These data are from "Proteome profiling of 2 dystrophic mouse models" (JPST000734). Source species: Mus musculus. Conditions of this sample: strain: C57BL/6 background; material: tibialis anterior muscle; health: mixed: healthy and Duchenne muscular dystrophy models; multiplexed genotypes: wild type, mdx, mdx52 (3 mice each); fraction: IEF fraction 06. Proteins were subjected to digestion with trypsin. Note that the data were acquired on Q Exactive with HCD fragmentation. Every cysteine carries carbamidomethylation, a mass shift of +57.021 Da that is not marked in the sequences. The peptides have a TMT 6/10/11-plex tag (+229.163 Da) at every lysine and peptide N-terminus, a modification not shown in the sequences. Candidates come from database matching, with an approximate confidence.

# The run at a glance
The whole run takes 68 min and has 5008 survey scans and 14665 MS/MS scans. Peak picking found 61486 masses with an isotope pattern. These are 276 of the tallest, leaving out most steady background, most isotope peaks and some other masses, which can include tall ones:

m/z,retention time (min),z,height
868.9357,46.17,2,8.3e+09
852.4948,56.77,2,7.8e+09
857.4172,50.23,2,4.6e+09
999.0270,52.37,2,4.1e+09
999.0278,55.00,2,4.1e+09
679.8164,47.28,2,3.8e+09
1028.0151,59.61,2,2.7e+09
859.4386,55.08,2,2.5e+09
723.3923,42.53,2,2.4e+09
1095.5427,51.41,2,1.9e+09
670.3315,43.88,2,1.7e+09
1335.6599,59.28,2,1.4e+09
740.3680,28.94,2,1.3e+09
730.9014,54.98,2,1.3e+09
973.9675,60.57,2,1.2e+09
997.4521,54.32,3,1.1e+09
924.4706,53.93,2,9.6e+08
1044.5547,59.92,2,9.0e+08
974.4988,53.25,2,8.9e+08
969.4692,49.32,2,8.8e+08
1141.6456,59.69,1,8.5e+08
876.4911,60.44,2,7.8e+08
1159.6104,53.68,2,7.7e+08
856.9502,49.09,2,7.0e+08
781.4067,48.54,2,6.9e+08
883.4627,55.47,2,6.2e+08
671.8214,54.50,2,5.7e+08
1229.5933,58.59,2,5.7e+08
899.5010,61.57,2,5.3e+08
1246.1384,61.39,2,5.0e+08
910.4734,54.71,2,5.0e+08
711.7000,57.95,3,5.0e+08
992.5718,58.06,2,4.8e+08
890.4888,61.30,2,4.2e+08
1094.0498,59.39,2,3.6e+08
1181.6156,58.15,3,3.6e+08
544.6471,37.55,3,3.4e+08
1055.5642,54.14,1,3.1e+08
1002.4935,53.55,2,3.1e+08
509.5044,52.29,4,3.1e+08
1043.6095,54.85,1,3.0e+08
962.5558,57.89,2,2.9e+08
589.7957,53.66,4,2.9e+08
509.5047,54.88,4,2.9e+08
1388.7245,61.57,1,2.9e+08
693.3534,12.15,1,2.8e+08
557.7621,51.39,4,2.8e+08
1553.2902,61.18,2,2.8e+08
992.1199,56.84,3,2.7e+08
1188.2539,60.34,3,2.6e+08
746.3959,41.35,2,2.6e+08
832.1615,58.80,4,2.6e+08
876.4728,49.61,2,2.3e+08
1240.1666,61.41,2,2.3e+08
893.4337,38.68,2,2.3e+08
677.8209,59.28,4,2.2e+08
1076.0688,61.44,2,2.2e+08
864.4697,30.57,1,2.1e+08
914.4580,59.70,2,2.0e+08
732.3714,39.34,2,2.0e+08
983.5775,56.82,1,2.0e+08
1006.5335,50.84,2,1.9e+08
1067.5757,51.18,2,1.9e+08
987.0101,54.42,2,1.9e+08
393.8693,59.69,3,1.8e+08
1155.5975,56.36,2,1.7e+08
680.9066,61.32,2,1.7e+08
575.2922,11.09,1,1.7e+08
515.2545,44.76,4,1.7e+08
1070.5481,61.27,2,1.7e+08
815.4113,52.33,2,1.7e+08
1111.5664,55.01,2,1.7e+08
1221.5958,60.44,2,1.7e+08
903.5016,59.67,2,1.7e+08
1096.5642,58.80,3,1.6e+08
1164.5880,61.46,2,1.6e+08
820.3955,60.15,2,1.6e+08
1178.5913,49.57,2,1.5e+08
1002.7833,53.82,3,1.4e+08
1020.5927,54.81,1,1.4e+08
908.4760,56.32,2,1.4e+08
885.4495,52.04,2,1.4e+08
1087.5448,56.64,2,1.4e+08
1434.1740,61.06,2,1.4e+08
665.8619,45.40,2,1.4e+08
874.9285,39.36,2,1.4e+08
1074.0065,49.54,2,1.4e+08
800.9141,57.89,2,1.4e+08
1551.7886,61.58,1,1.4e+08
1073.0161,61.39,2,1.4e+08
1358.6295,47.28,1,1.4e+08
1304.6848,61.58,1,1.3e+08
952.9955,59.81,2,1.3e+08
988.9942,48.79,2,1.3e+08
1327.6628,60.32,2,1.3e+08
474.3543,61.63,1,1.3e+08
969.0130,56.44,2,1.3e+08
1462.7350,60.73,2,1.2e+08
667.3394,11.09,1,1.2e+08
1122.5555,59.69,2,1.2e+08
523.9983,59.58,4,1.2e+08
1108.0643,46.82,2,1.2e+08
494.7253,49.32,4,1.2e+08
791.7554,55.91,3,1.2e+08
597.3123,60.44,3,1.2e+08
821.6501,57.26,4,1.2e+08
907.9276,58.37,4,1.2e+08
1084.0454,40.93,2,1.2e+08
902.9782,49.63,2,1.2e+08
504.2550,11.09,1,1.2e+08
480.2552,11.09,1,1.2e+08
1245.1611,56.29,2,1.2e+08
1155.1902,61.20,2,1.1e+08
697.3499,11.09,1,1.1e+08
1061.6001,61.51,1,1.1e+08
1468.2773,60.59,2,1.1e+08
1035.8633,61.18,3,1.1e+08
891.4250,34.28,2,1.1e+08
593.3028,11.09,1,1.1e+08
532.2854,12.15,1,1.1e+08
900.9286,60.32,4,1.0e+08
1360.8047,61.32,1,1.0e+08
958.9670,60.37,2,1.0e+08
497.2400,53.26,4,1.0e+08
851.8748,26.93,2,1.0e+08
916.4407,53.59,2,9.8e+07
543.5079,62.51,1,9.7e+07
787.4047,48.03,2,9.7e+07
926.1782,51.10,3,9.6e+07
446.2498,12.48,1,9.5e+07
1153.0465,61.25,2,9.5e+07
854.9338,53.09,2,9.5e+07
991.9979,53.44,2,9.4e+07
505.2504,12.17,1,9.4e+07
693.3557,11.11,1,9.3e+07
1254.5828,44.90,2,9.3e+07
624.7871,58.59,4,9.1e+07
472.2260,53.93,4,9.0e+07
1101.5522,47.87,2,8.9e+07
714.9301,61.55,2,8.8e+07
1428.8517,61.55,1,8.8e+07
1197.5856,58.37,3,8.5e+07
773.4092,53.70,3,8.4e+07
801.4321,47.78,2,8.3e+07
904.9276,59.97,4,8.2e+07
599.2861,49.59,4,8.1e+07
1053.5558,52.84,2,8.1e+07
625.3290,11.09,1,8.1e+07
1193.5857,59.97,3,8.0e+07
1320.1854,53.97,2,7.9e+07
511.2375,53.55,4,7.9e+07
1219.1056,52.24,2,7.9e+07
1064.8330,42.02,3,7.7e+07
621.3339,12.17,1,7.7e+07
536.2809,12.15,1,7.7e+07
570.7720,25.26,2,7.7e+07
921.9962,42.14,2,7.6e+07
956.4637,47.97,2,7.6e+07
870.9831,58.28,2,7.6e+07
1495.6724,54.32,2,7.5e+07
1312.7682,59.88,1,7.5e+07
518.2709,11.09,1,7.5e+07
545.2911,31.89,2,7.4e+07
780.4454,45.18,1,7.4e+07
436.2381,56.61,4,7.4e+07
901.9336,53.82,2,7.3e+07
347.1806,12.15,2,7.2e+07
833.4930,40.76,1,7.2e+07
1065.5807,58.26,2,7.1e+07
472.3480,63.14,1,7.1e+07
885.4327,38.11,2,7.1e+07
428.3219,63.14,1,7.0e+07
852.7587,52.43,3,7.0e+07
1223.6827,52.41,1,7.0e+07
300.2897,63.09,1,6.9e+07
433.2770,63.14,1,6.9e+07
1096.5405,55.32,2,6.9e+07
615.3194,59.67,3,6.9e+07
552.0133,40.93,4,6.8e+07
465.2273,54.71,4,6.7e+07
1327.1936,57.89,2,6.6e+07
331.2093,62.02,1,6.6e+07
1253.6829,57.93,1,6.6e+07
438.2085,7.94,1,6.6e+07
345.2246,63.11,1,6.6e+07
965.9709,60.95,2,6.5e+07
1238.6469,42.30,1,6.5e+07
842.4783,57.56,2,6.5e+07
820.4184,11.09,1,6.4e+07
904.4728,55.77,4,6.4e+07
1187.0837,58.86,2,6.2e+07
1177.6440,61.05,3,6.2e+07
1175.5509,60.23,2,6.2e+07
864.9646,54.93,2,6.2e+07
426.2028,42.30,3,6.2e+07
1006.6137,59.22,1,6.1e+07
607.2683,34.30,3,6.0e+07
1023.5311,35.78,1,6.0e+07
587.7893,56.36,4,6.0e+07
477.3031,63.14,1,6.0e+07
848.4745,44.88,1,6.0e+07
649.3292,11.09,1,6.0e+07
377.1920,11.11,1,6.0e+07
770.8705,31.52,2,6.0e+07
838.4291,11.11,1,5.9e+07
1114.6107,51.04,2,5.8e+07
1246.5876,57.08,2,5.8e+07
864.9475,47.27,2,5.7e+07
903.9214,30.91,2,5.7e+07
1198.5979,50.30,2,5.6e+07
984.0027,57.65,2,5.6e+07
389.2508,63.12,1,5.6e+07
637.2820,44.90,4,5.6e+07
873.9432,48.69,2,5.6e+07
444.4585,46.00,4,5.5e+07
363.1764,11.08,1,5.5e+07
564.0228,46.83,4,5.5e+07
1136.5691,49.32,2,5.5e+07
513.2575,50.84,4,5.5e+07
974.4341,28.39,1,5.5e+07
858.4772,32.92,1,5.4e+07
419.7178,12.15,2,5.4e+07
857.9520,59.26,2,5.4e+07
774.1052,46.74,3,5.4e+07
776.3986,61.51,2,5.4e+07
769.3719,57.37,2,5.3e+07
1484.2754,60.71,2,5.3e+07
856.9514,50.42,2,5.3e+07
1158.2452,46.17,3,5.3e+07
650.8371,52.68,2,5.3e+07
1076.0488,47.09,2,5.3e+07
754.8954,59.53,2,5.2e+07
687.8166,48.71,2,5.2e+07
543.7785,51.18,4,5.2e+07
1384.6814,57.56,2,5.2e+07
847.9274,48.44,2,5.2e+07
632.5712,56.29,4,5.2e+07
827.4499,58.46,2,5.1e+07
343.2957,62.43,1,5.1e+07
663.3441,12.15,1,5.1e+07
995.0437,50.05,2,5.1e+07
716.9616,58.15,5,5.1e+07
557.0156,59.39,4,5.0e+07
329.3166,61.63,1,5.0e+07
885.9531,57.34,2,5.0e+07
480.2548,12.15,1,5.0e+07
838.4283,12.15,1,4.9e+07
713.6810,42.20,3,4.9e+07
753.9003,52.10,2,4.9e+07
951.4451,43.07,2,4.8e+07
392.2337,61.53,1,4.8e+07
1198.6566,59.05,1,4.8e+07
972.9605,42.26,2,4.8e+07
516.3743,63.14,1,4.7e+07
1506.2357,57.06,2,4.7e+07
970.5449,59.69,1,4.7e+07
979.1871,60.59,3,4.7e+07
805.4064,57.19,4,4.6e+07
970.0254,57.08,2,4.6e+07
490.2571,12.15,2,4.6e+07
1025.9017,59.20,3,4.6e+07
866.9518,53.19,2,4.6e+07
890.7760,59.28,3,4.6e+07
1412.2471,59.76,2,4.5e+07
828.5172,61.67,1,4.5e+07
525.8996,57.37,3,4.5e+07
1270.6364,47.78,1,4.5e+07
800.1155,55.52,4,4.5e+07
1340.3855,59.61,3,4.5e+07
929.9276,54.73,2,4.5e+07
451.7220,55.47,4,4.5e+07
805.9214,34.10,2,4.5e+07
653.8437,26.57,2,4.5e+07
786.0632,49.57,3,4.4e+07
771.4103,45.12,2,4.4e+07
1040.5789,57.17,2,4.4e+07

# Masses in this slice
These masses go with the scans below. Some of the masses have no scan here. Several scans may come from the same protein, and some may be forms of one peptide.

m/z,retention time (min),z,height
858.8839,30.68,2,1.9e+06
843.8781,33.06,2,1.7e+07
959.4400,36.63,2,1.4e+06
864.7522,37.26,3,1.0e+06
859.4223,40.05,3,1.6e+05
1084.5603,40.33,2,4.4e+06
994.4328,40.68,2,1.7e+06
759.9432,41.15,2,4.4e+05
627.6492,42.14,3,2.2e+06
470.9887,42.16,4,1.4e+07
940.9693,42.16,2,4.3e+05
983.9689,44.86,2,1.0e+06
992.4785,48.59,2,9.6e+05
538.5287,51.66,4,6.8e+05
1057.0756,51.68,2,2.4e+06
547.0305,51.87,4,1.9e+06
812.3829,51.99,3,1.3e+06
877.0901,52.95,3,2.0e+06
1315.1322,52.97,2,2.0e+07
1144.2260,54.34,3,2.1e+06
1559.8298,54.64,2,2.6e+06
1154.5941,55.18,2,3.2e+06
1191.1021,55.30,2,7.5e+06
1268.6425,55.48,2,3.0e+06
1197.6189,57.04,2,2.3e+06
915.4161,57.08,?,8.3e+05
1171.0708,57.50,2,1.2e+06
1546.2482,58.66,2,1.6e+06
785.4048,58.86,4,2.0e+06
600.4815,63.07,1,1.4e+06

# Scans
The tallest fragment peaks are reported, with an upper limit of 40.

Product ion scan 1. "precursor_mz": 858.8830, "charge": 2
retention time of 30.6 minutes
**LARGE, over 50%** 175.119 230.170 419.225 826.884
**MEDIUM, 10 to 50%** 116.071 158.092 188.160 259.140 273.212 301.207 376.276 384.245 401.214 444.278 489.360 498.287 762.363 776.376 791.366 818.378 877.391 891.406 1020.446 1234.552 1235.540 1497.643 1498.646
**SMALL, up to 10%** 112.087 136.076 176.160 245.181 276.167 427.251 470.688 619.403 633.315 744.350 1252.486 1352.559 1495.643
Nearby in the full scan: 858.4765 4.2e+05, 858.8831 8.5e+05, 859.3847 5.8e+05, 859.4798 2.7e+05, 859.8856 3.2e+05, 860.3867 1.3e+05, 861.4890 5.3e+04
Sequence: AM(+15.99)NYDDEVDE(+14.02)TR [90%]
Protein: Titin (Ttn, A2ASS6)
Annotation: imm. R-NH3 at 112.087, imm. Y at 136.076, y1-NH3 at 158.092, y1 at 175.119, whole tag at 230.170, y2-NH3 at 259.140, a1 at 273.212, y2 at 276.167, b1 at 301.207, b2-CH4SO at 384.245, y3-H2O at 401.214, y3 at 419.225, b3-CH4SO at 498.287, y5 at 633.315, y6-H2O at 744.350, y6 at 762.363, b5-CH4SO at 776.376, prec-CH4SO++ at 826.884, y7 at 877.391, b6-CH4SO at 891.406, b7-CH4SO at 1020.446, y10-NH3 at 1252.486, y11-CH4SO at 1352.559

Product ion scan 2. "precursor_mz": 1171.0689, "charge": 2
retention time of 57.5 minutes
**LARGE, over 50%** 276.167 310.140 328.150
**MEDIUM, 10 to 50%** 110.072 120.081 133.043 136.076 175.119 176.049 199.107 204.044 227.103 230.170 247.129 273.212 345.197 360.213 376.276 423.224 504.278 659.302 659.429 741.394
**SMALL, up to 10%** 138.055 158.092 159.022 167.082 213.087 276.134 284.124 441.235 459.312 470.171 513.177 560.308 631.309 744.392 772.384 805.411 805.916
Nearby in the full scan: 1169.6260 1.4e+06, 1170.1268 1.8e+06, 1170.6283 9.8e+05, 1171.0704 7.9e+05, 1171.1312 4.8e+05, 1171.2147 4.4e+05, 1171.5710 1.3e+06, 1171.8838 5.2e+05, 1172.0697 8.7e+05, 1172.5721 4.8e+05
Sequence: DGPCIYNNLEFGIDLDTR [90%]
Protein: ATP-binding cassette sub-family F member 2 (Abcf2, Q99LE6)
Annotation: imm. F at 120.081, imm. C(cam) at 133.043, imm. Y at 136.076, y1-NH3 at 158.092, y1 at 175.119, whole tag at 230.170, y2 at 276.167, b1 at 345.197, y4 at 504.278, a4 at 631.309, b4 at 659.302, a5 at 744.392, b5 at 772.384

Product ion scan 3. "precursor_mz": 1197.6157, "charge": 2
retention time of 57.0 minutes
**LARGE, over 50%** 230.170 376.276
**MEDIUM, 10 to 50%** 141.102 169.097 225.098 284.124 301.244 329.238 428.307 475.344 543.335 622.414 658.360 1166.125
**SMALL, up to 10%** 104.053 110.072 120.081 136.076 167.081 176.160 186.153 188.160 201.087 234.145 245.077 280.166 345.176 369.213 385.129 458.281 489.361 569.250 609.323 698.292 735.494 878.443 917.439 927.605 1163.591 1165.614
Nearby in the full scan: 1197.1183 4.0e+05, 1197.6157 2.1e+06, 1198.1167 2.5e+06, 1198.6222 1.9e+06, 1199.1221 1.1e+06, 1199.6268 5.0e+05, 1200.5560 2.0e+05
Sequence: VVN(+0.98)DYGEDSSYAELFVK [99%]
Protein: Titin (Ttn, A2ASS6)
Annotation: imm. F at 120.081, imm. Y at 136.076, whole tag at 230.170, a1 at 301.244, b1 at 329.238, y1 at 376.276, b2 at 428.307, y2 at 475.344, b3 at 543.335, y3 at 622.414, b4 at 658.360, y4 at 735.494, b6 at 878.443, y14-H2O++ at 917.439

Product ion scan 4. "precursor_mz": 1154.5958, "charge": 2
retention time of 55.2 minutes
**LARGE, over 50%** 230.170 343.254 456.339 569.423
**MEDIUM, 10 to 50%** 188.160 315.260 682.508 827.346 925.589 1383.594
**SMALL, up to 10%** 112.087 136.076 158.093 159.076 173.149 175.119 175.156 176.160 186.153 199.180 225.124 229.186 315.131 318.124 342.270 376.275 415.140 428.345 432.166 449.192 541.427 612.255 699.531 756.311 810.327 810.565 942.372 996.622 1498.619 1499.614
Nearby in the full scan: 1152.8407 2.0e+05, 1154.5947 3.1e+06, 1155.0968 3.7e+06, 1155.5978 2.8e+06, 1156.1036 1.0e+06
Sequence: ILIIQN(+0.98)AQLEDAGSYNCR [99%]
Protein: Titin (Ttn, A2ASS6)
Annotation: imm. R-NH3 at 112.087, imm. Y at 136.076, y1-NH3 at 158.093, y1 at 175.119, whole tag at 230.170, internal-QN(+0.98)A at 315.131, a1 at 315.260, y2-NH3 at 318.124, b1 at 343.254, a2 at 428.345, y3-NH3 at 432.166, y3 at 449.192, b2 at 456.339, a3 at 541.427, b3 at 569.423, y4 at 612.255, b4 at 682.508, y6 at 756.311, y7-NH3 at 810.327, b5 at 810.565, y7 at 827.346, b6 at 925.589, y8 at 942.372, b7 at 996.622, y12 at 1383.594, y13 at 1498.619

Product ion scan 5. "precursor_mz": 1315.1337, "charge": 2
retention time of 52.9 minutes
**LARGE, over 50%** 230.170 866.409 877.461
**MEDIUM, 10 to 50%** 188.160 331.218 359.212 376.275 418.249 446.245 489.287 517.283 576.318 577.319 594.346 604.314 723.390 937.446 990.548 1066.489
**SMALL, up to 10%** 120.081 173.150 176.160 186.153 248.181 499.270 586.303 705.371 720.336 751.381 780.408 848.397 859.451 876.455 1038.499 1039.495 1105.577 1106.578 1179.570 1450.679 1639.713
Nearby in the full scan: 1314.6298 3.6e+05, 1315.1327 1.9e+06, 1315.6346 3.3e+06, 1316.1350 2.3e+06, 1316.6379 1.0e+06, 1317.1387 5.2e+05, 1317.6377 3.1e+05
Sequence: ESASFDAEISEEDIPGEW(+31.99)K [90%]
Protein: Titin (Ttn, A2ASS6)
Annotation: imm. F at 120.081, whole tag at 230.170, a1 at 331.218, b1 at 359.212, y1 at 376.275, a2 at 418.249, b2 at 446.245, a3 at 489.287, b3-H2O at 499.270, b3 at 517.283, a4 at 576.318, y2-NH3 at 577.319, b4-H2O at 586.303, y2 at 594.346, b4 at 604.314, y3-H2O at 705.371, y3 at 723.390, b5 at 751.381, y4 at 780.408, b6-H2O at 848.397, y5-H2O at 859.451, b6 at 866.409, y5 at 877.461, b7 at 937.446, y6 at 990.548, a8 at 1038.499, a8 iso1 at 1039.495, b8 at 1066.489, y7 at 1105.577, y7 iso1 at 1106.578, b9 at 1179.570, y10 at 1450.679, b13 at 1639.713

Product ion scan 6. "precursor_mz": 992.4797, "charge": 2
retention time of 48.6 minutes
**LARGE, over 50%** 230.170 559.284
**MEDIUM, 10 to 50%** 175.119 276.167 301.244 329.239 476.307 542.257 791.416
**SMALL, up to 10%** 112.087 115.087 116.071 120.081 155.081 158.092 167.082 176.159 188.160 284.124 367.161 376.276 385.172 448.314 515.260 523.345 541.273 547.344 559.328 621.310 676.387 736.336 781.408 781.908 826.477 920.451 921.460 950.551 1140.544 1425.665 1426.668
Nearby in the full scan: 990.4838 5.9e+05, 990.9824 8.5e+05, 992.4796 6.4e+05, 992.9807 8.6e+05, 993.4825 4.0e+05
Sequence: VFAEN(+0.98)EYGIGDPGETR [99%]
Protein: Titin (Ttn, A2ASS6)
Annotation: imm. R-NH3 at 112.087, imm. F at 120.081, internal-PG at 155.081, y1-NH3 at 158.092, y1 at 175.119, whole tag at 230.170, y2 at 276.167, internal-PGE at 284.124, a1 at 301.244, b1 at 329.239, internal-PGET at 385.172, a2 at 448.314, b2 at 476.307, y5-H2O at 541.273, y5-NH3 at 542.257, b3 at 547.344, y5 at 559.284, b4 at 676.387, b5 at 791.416, b6 at 920.451, b8 at 1140.544, b11 at 1425.665, b11 iso1 at 1426.668

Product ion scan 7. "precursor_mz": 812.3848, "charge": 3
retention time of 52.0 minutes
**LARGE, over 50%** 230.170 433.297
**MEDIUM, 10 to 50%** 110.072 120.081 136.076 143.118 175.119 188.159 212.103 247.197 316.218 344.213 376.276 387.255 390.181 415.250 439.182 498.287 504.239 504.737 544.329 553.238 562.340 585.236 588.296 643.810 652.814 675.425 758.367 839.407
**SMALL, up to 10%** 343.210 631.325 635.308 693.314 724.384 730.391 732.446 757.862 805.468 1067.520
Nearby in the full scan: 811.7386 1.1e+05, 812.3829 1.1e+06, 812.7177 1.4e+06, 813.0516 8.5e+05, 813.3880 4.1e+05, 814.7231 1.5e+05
Sequence: NAM(+15.99)PEDIDEYAVEIEGK + a calcium ion in place of two protons (+37.947 Da) (site open) [80%]; NAMP(+15.99)EDIDEYAVEIEGK and a calcium ion in place of two protons (+37.947 Da), position not fixed by the fragments [10%]
Too few site-determining ions to place the modification firmly.
Protein: Titin (Ttn, A2ASS6)
Annotation (first sequence): imm. Y at 136.076, whole tag at 230.170, a1 at 316.218, b1 at 344.213, y1 at 376.276, a2 at 387.255, b2 at 415.250, y2 at 433.297, b3-CH4SO at 498.287, y3-H2O at 544.329, y3 at 562.340, y8++ at 588.296, y9-H2O++ at 643.810, y9++ at 652.814, y4 at 675.425, b5-CH4SO at 724.384, y11-H2O++ at 757.862, y11-H2O++ iso1 at 758.367, b6-CH4SO at 839.407, b8-CH4SO at 1067.520

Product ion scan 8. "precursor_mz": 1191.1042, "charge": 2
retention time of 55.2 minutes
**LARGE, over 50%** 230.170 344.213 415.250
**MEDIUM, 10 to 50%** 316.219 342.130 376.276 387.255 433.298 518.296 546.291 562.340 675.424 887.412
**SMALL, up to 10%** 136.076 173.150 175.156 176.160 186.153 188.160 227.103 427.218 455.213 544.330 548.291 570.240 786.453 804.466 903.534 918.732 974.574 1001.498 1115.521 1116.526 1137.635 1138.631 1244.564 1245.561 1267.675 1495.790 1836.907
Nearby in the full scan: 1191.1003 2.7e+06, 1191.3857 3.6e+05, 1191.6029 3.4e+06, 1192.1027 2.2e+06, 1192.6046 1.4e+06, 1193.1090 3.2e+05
Sequence: NAMPEDIDEYAVEIEGK [99%]
Protein: Titin (Ttn, A2ASS6)
Annotation: imm. Y at 136.076, internal-PE at 227.103, whole tag at 230.170, a1 at 316.219, internal-PED at 342.130, b1 at 344.213, y1 at 376.276, a2 at 387.255, b2 at 415.250, y2 at 433.298, internal-PEDI at 455.213, a3 at 518.296, y3-H2O at 544.330, b3 at 546.291, y3 at 562.340, internal-PEDID at 570.240, y4 at 675.424, y5-H2O at 786.453, y5 at 804.466, b6 at 887.412, y6 at 903.534, y7 at 974.574, b8 at 1115.521, b8 iso1 at 1116.526, y8 at 1137.635, y8 iso1 at 1138.631, b9 at 1244.564, b9 iso1 at 1245.561

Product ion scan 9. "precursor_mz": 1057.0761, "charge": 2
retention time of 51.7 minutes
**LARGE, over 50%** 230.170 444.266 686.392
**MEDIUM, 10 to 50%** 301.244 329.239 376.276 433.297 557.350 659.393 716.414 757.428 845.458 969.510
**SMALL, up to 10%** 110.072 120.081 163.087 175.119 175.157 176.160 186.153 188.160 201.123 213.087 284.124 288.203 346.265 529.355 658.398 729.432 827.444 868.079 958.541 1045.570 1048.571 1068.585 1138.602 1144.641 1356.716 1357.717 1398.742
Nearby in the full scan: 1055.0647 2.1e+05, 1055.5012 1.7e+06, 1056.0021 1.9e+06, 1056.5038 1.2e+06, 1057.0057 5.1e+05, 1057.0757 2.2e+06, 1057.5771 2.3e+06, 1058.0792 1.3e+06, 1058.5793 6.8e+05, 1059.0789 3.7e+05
Sequence: VDIEAPDVSIEGPEGK [99%]
Protein: AHNAK nucleoprotein (Ahnak, E9Q616)
Annotation: internal-SI at 201.123, internal-PD at 213.087, whole tag at 230.170, internal-APD at 284.124, a1 at 301.244, b1 at 329.239, y1 at 376.276, y2 at 433.297, b2 at 444.266, a3 at 529.355, b3 at 557.350, a4 at 658.398, y4 at 659.393, b4 at 686.392, y5 at 716.414, a5 at 729.432, b5 at 757.428, y6-H2O at 827.444, y6 at 845.458, y7 at 958.541, b7 at 969.510, y8 at 1045.570, prec-NH3++ at 1048.571, b8 at 1068.585, y9 at 1144.641, y11 at 1356.716, y11 iso1 at 1357.717

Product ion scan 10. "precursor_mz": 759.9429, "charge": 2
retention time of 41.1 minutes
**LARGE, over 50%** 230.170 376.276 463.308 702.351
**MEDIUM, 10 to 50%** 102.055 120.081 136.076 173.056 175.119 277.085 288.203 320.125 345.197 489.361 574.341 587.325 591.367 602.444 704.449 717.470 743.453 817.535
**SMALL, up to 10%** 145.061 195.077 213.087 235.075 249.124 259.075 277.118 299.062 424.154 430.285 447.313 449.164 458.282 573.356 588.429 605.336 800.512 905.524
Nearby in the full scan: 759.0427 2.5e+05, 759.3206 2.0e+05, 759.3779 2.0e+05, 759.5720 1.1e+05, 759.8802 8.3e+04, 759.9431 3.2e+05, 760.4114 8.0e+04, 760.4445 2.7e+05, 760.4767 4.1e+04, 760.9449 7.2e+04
Sequence: DIEN(+0.98)QTVLK [99%]
Protein: Titin (Ttn, A2ASS6)
Annotation: imm. E at 102.055, whole tag at 230.170, b1 at 345.197, y1 at 376.276, a2 at 430.285, b2 at 458.282, y2 at 489.361, b3 at 587.325, y3 at 588.429, b4 at 702.351, y5-NH3 at 800.512, y5 at 817.535

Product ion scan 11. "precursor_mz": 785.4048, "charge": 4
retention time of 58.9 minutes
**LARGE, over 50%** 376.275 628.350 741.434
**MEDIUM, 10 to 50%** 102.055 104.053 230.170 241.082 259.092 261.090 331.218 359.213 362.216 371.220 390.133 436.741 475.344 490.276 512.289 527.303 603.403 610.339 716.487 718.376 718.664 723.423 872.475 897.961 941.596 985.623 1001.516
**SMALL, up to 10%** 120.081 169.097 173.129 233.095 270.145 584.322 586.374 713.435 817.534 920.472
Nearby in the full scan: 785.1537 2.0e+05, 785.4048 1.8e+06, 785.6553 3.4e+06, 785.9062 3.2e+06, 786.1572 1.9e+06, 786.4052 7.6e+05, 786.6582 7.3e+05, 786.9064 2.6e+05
Sequence: EPATIMEEAVSIDVTQGDPATLQVK + a calcium ion in place of two protons (+37.947 Da) (site open) [90%]
Protein: Titin (Ttn, A2ASS6)
Annotation: imm. E at 102.055, imm. M at 104.053, internal-PA at 169.097, whole tag at 230.170, internal-ME-CO at 233.095, internal-EE-H2O at 241.082, internal-EE at 259.092, internal-ME at 261.090, internal-PAT at 270.145, a1 at 331.218, b1 at 359.213, y1 at 376.275, internal-MEE at 390.133, y2 at 475.344, b3 at 527.303, y3-NH3 at 586.374, y3 at 603.403, b4-H2O at 610.339, b4 at 628.350, a5 at 713.435, y4 at 716.487, b5-H2O at 723.423, b5 at 741.434, y5 at 817.534, b6 at 872.475, y7 at 985.623, b7 at 1001.516

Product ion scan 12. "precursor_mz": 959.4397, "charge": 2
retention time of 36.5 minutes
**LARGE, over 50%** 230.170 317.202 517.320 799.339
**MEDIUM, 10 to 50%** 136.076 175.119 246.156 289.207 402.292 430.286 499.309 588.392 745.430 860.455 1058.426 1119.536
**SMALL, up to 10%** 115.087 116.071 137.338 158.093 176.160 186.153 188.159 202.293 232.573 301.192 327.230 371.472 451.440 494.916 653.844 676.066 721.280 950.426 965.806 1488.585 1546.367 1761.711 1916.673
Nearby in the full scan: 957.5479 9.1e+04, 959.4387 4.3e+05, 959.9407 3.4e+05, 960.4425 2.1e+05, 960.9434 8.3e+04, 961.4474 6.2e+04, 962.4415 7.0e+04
Sequence: SLSVEDSGDYTCEAR [99%]
Protein: Titin (Ttn, A2ASS6)
Annotation: imm. Y at 136.076, y1-NH3 at 158.093, y1 at 175.119, whole tag at 230.170, y2 at 246.156, a1 at 289.207, b1 at 317.202, a2 at 402.292, b2 at 430.286, b3-H2O at 499.309, b3 at 517.320, b5 at 745.430, y6 at 799.339, b6 at 860.455, prec-H2O++ at 950.426, y9 at 1058.426, b9 at 1119.536, y13 at 1488.585

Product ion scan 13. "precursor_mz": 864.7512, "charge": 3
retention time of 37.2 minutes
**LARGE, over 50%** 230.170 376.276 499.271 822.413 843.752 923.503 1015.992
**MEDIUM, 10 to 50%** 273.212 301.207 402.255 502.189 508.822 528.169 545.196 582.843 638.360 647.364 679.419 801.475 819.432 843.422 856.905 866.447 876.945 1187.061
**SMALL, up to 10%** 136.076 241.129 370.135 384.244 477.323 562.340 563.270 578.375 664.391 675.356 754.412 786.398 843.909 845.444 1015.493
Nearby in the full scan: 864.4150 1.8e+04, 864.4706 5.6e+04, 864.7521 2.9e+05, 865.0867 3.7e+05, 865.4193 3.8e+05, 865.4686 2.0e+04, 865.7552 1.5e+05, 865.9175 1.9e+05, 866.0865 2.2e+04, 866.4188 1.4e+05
Sequence: AM(+15.99)N(+0.98)YDDEVDETREVTTTK [40%]; other [60%]
Protein: Titin (Ttn, A2ASS6), if the peptide is right
Annotation: imm. Y at 136.076, whole tag at 230.170, a1 at 273.212, b1 at 301.207, y1 at 376.276, b2-CH4SO at 384.244, y2 at 477.323, b3-CH4SO at 499.271, b3 at 563.270, y3 at 578.375, y8++ at 582.843, y9-H2O++ at 638.360, y9++ at 647.364, y4 at 679.419, y11++ at 754.412, prec-CH4SO+++ at 843.422, prec-CH4SO+++ iso1 at 843.752, y15++ at 1015.493

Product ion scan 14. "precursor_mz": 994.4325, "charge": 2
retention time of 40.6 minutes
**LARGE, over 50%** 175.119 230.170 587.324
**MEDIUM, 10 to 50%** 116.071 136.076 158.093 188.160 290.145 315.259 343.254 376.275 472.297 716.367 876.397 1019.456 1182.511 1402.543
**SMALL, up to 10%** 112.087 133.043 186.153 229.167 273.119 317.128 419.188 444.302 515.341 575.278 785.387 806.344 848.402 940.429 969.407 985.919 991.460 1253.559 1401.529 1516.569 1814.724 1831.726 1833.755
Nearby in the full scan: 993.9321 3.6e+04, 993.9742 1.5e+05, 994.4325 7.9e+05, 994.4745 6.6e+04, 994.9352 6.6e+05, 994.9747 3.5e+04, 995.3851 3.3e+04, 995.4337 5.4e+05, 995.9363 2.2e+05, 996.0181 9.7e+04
Sequence: LEDECE(+14.02)YACGVEDR [90%]
Protein: Titin (Ttn, A2ASS6)
Annotation: imm. R-NH3 at 112.087, imm. C(cam) at 133.043, imm. Y at 136.076, y1-NH3 at 158.093, y1 at 175.119, whole tag at 230.170, y2-NH3 at 273.119, y2 at 290.145, a1 at 315.259, internal-CGV at 317.128, b1 at 343.254, y3 at 419.188, a2 at 444.302, b2 at 472.297, y5 at 575.278, b3 at 587.324, b4 at 716.367, y7 at 806.344, a5 at 848.402, b5 at 876.397, y8 at 969.407, prec-NH3++ at 985.919, a6 at 991.460, b6 at 1019.456, b7 at 1182.511, b8 at 1253.559, y11 at 1401.529, y11 iso1 at 1402.543, y12 at 1516.569

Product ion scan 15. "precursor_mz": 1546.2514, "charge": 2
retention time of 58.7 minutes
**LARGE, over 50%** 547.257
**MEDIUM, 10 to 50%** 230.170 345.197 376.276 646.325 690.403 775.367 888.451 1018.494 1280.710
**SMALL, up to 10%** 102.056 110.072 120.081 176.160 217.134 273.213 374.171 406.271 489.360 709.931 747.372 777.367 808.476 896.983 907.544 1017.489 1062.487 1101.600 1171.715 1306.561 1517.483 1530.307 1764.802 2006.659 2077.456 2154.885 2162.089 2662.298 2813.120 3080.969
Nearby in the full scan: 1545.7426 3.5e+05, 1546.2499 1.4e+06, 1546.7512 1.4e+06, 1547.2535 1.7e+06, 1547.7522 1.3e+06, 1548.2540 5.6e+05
Sequence: DSDVELECEVM(+15.99)GTTPFEVTW(+31.99)LK [90%]
Protein: Titin (Ttn, A2ASS6)
Annotation: imm. E at 102.056, imm. F at 120.081, whole tag at 230.170, b1 at 345.197, internal-PFE at 374.171, y1 at 376.276, y2 at 489.360, b3 at 547.257, b4 at 646.325, y3-NH3 at 690.403, a5 at 747.372, b5 at 775.367, y4 at 808.476, b6 at 888.451, y5 at 907.544, b7 at 1017.489, b7 iso1 at 1018.494, y8 at 1280.710, b9 at 1306.561

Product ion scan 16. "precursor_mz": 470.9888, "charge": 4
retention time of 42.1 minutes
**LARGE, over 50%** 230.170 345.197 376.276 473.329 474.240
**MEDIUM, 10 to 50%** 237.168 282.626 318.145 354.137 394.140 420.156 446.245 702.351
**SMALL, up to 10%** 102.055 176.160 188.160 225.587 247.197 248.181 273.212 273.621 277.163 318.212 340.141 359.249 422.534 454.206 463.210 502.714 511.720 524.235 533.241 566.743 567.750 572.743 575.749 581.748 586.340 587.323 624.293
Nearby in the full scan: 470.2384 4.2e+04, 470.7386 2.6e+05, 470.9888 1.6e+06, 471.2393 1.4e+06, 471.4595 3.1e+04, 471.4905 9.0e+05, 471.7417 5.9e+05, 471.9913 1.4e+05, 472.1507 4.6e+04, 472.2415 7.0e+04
Sequence: DEIDAPNASLDPK, carrying a calcium ion in place of two protons (+37.947 Da) at an undetermined site [90%]
Protein: Titin (Ttn, A2ASS6)
Annotation: imm. E at 102.055, whole tag at 230.170, y2++ at 237.168, b1 at 345.197, y1-NH3 at 359.249, y1 at 376.276, a2 at 446.245, y2 at 473.329, b2 at 474.240, b3 at 587.323, b4 at 702.351

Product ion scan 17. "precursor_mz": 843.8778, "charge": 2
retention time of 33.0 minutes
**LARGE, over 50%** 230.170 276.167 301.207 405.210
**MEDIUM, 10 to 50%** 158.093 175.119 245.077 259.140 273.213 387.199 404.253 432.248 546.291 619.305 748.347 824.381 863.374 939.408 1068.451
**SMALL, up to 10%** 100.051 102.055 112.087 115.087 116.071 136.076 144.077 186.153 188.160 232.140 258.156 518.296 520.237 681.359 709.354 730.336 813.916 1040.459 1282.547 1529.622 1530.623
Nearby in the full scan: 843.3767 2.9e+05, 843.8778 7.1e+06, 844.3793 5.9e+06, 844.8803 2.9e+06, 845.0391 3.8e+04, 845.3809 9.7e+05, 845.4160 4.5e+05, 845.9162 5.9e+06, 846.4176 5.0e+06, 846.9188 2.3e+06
Compared with scan 1, the neutral mass is about 30.01 Da lighter. Recurring here: that scan's b1, y1 and y2.
Sequence: AMNYDDEVDETR [99%]
Protein: Titin (Ttn, A2ASS6)
Annotation: imm. E at 102.055, imm. R-NH3 at 112.087, imm. Y at 136.076, y1-NH3 at 158.093, y1 at 175.119, whole tag at 230.170, internal-DE at 245.077, y2-H2O at 258.156, y2-NH3 at 259.140, a1 at 273.213, y2 at 276.167, b1 at 301.207, y3-H2O at 387.199, a2 at 404.253, y3 at 405.210, b2 at 432.248, a3 at 518.296, y4 at 520.237, b3 at 546.291, y5 at 619.305, a4 at 681.359, b4 at 709.354, y6-H2O at 730.336, y6 at 748.347, b5 at 824.381, y7 at 863.374, b6 at 939.408, a7 at 1040.459, b7 at 1068.451, b9 at 1282.547

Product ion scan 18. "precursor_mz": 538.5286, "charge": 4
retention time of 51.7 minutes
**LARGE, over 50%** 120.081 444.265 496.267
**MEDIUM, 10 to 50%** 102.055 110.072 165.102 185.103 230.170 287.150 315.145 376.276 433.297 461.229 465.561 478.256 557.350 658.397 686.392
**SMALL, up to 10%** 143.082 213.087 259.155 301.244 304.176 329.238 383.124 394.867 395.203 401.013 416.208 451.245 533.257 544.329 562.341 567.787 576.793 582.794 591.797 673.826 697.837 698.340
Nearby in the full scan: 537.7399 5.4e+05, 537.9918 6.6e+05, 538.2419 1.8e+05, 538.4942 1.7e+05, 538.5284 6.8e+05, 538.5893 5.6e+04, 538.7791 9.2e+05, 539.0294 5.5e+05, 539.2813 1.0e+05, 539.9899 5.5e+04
Against scan 9, this peptide measures about 37.95 Da heavier. Shared peaks include that scan's b1, b2, b3, b4, y1 and y2.
Sequence: VDIEAPDVSIEGPEGK and a calcium ion in place of two protons (+37.947 Da), position not fixed by the fragments [90%]
Protein: AHNAK nucleoprotein (Ahnak, E9Q616)
Annotation: imm. E at 102.055, whole tag at 230.170, a1 at 301.244, b1 at 329.238, y1 at 376.276, y2 at 433.297, b2 at 444.265, y8-H2O++ at 533.257, y3-H2O at 544.329, b3 at 557.350, y3 at 562.341, y9-H2O++ at 582.794, y9++ at 591.797, a4 at 658.397, b4 at 686.392, y11++ at 697.837, y11++ iso1 at 698.340

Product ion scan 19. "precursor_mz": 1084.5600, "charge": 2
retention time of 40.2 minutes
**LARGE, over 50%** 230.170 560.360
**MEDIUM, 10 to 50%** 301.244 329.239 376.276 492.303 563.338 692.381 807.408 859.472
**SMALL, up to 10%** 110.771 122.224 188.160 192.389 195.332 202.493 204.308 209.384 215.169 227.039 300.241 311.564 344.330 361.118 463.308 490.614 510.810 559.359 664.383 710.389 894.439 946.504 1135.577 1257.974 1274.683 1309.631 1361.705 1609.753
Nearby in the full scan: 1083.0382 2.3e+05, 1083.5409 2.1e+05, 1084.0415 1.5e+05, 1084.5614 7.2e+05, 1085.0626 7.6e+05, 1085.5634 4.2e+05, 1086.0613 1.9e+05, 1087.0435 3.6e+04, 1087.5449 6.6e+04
Sequence: VYAEN(+0.98)SAGLSSPSDPSK [99%]
Protein: Titin (Ttn, A2ASS6)
Annotation: whole tag at 230.170, a1 at 301.244, b1 at 329.239, y1 at 376.276, y2 at 463.308, b2 at 492.303, y3 at 560.360, b3 at 563.338, a4 at 664.383, b4 at 692.381, b5 at 807.408, y6 at 859.472, b6 at 894.439, y7 at 946.504, b9 at 1135.577, y11 at 1274.683, y12 at 1361.705

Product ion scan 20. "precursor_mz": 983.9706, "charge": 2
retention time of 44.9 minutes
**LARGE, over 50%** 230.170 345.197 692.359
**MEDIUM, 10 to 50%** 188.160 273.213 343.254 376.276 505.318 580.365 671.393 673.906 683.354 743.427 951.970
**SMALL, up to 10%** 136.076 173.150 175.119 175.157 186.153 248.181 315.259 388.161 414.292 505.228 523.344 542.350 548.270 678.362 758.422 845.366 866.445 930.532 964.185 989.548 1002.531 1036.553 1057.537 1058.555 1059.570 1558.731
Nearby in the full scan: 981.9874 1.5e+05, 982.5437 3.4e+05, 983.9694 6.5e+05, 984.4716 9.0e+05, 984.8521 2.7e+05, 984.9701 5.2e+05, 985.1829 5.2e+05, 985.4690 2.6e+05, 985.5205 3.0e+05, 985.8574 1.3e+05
Sequence: N(+0.98)CAM(+15.99)ADESVYGFK [99%]
Protein: Titin (Ttn, A2ASS6)
Annotation: imm. Y at 136.076, whole tag at 230.170, b1 at 345.197, y1 at 376.276, b2 at 505.228, y2 at 523.344, a3 at 548.270, y3 at 580.365, y4 at 743.427, b6-CH4SO at 845.366, prec-CH4SO++ at 951.970, y12-CH4SO at 1558.731

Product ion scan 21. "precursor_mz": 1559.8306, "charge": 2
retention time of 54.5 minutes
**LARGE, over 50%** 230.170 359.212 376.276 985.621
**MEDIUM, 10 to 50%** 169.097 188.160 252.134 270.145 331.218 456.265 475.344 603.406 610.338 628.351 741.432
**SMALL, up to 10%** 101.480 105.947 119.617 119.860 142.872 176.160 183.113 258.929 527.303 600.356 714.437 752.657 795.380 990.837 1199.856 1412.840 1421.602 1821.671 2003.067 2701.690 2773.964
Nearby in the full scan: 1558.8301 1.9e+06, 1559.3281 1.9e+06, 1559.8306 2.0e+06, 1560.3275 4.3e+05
Sequence: EPATIM(+15.99)EEAVSIDVTQGDPATLQVK as its M+2 isotope [90%]
Protein: Titin (Ttn, A2ASS6)
Annotation: internal-PA at 169.097, whole tag at 230.170, internal-PAT-H2O at 252.134, internal-PAT at 270.145, a1 at 331.218, b1 at 359.212, y1 at 376.276, b2 at 456.265, y2 at 475.344, b3 at 527.303, a4 at 600.356, y3 at 603.406, b4-H2O at 610.338, b4 at 628.351, b5 at 741.432, y7 at 985.621

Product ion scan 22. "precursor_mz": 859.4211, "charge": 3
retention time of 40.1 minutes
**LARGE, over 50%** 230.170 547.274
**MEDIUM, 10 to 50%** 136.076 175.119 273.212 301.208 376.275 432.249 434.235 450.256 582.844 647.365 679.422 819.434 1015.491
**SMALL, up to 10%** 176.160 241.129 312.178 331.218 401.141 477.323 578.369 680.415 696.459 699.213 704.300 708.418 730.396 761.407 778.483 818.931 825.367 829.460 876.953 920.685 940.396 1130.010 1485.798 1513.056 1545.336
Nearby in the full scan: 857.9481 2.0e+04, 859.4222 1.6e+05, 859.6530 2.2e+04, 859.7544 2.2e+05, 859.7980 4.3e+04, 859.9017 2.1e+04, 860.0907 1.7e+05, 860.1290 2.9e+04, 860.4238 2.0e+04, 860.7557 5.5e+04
Sequence: AMN(+0.98)YDDEVDETREVTTTK [99%]
Protein: Titin (Ttn, A2ASS6)
Annotation: imm. Y at 136.076, whole tag at 230.170, a1 at 273.212, b1 at 301.208, y1 at 376.275, b2 at 432.249, y2 at 477.323, b3 at 547.274, y3 at 578.369, y8++ at 582.844, y9++ at 647.365, y4 at 679.422, y5 at 778.483, y12++ at 818.931, b5 at 825.367, b6 at 940.396, y15++ at 1015.491, y17-NH3++ at 1130.010

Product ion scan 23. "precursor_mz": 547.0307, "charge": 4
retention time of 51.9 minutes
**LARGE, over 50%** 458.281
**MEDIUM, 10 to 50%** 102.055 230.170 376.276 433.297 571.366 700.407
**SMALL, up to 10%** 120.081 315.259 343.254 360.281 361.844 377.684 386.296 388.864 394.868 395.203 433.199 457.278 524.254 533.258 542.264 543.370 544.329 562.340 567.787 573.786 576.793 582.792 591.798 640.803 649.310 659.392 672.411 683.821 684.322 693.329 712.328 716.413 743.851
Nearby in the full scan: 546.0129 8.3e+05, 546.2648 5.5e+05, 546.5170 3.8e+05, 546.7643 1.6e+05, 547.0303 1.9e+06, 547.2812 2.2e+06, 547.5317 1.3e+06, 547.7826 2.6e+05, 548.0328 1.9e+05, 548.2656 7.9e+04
Sequence: LDIETSDVSLEGPEGK + a calcium ion in place of two protons (+37.947 Da) (site open) [90%]
Protein: AHNAK nucleoprotein (Ahnak, E9Q616)
Annotation: imm. E at 102.055, whole tag at 230.170, a1 at 315.259, b1 at 343.254, y1 at 376.276, y6-H2O++ at 433.199, y2 at 433.297, b2 at 458.281, y8-H2O++ at 533.258, y8++ at 542.264, a3 at 543.370, y3-H2O at 544.329, y3 at 562.340, b3 at 571.366, y9-H2O++ at 582.792, y9++ at 591.798, y10-NH3++ at 640.803, y10++ at 649.310, y4 at 659.392, a4 at 672.411, y11-H2O++ at 683.821, y11-H2O++ iso1 at 684.322, b4 at 700.407, y5 at 716.413

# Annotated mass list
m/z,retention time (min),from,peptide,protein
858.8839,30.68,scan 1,AM(+15.99)NYDDEVDE(+14.02)TR,Ttn
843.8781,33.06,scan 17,AMNYDDEVDETR,Ttn
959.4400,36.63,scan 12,SLSVEDSGDYTCEAR,Ttn
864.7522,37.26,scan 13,AM(+15.99)N(+0.98)YDDEVDETREVTTTK (only a guess),"Ttn, if the peptide is right"
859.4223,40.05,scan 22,AMN(+0.98)YDDEVDETREVTTTK,Ttn
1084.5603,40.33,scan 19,VYAEN(+0.98)SAGLSSPSDPSK,Ttn
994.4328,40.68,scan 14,LEDECE(+14.02)YACGVEDR,Ttn
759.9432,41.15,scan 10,DIEN(+0.98)QTVLK,Ttn
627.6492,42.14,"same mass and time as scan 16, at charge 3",DEIDAPNASLDPK with a calcium ion in place of two protons (+37.947 Da) (unlocalised),Ttn
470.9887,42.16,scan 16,DEIDAPNASLDPK + a calcium ion in place of two protons (+37.947 Da) (site open),Ttn
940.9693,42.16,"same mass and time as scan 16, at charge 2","DEIDAPNASLDPK and a calcium ion in place of two protons (+37.947 Da), position not fixed by the fragments",Ttn
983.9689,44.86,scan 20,N(+0.98)CAM(+15.99)ADESVYGFK,Ttn
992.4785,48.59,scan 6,VFAEN(+0.98)EYGIGDPGETR,Ttn
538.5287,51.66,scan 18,"VDIEAPDVSIEGPEGK plus a calcium ion in place of two protons (+37.947 Da), site not determined",Ahnak
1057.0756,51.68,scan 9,VDIEAPDVSIEGPEGK,Ahnak
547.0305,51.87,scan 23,LDIETSDVSLEGPEGK with a calcium ion in place of two protons (+37.947 Da) (unlocalised),Ahnak
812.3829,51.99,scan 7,"NAM(+15.99)PEDIDEYAVEIEGK plus a calcium ion in place of two protons (+37.947 Da), site not determined (site uncertain)",Ttn
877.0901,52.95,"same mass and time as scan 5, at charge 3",ESASFDAEISEEDIPGEW(+31.99)K,Ttn
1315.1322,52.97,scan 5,ESASFDAEISEEDIPGEW(+31.99)K,Ttn
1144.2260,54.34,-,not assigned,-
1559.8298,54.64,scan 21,EPATIM(+15.99)EEAVSIDVTQGDPATLQVK as its M+2 isotope,Ttn
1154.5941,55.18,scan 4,ILIIQN(+0.98)AQLEDAGSYNCR,Ttn
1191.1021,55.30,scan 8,NAMPEDIDEYAVEIEGK,Ttn
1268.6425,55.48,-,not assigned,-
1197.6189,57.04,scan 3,VVN(+0.98)DYGEDSSYAELFVK,Ttn
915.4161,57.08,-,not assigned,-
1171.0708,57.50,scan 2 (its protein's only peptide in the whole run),DGPCIYNNLEFGIDLDTR,Abcf2 (rests on one peptide)
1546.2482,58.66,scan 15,DSDVELECEVM(+15.99)GTTPFEVTW(+31.99)LK,Ttn
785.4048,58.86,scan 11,"EPATIMEEAVSIDVTQGDPATLQVK plus a calcium ion in place of two protons (+37.947 Da), site not determined",Ttn
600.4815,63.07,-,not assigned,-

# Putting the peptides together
- Scans 1, 3, 4, 5, 6, 7, 8, 10, 11, 12, 14, 15, 16, 17, 19, 20, 21 and 22: 15 peptides of Titin (Ttn, A2ASS6). These scans cover residues 2774-2786, 5465-5489, 5857-5878, 8255-8269, 9549-9557, 13157-13173, 13201-13219, 14307-14324, 14675-14688, 21649-21664, 26489-26501, 29620-29636, 33010-33027 and 33432-33448 of its 35213 residues. Scan 13 may belong here too.
- Scans 9, 18 and 23: 2 peptides of AHNAK nucleoprotein (Ahnak, E9Q616). These scans cover residues 1161-1176 and 1413-1428 of its 5656 residues.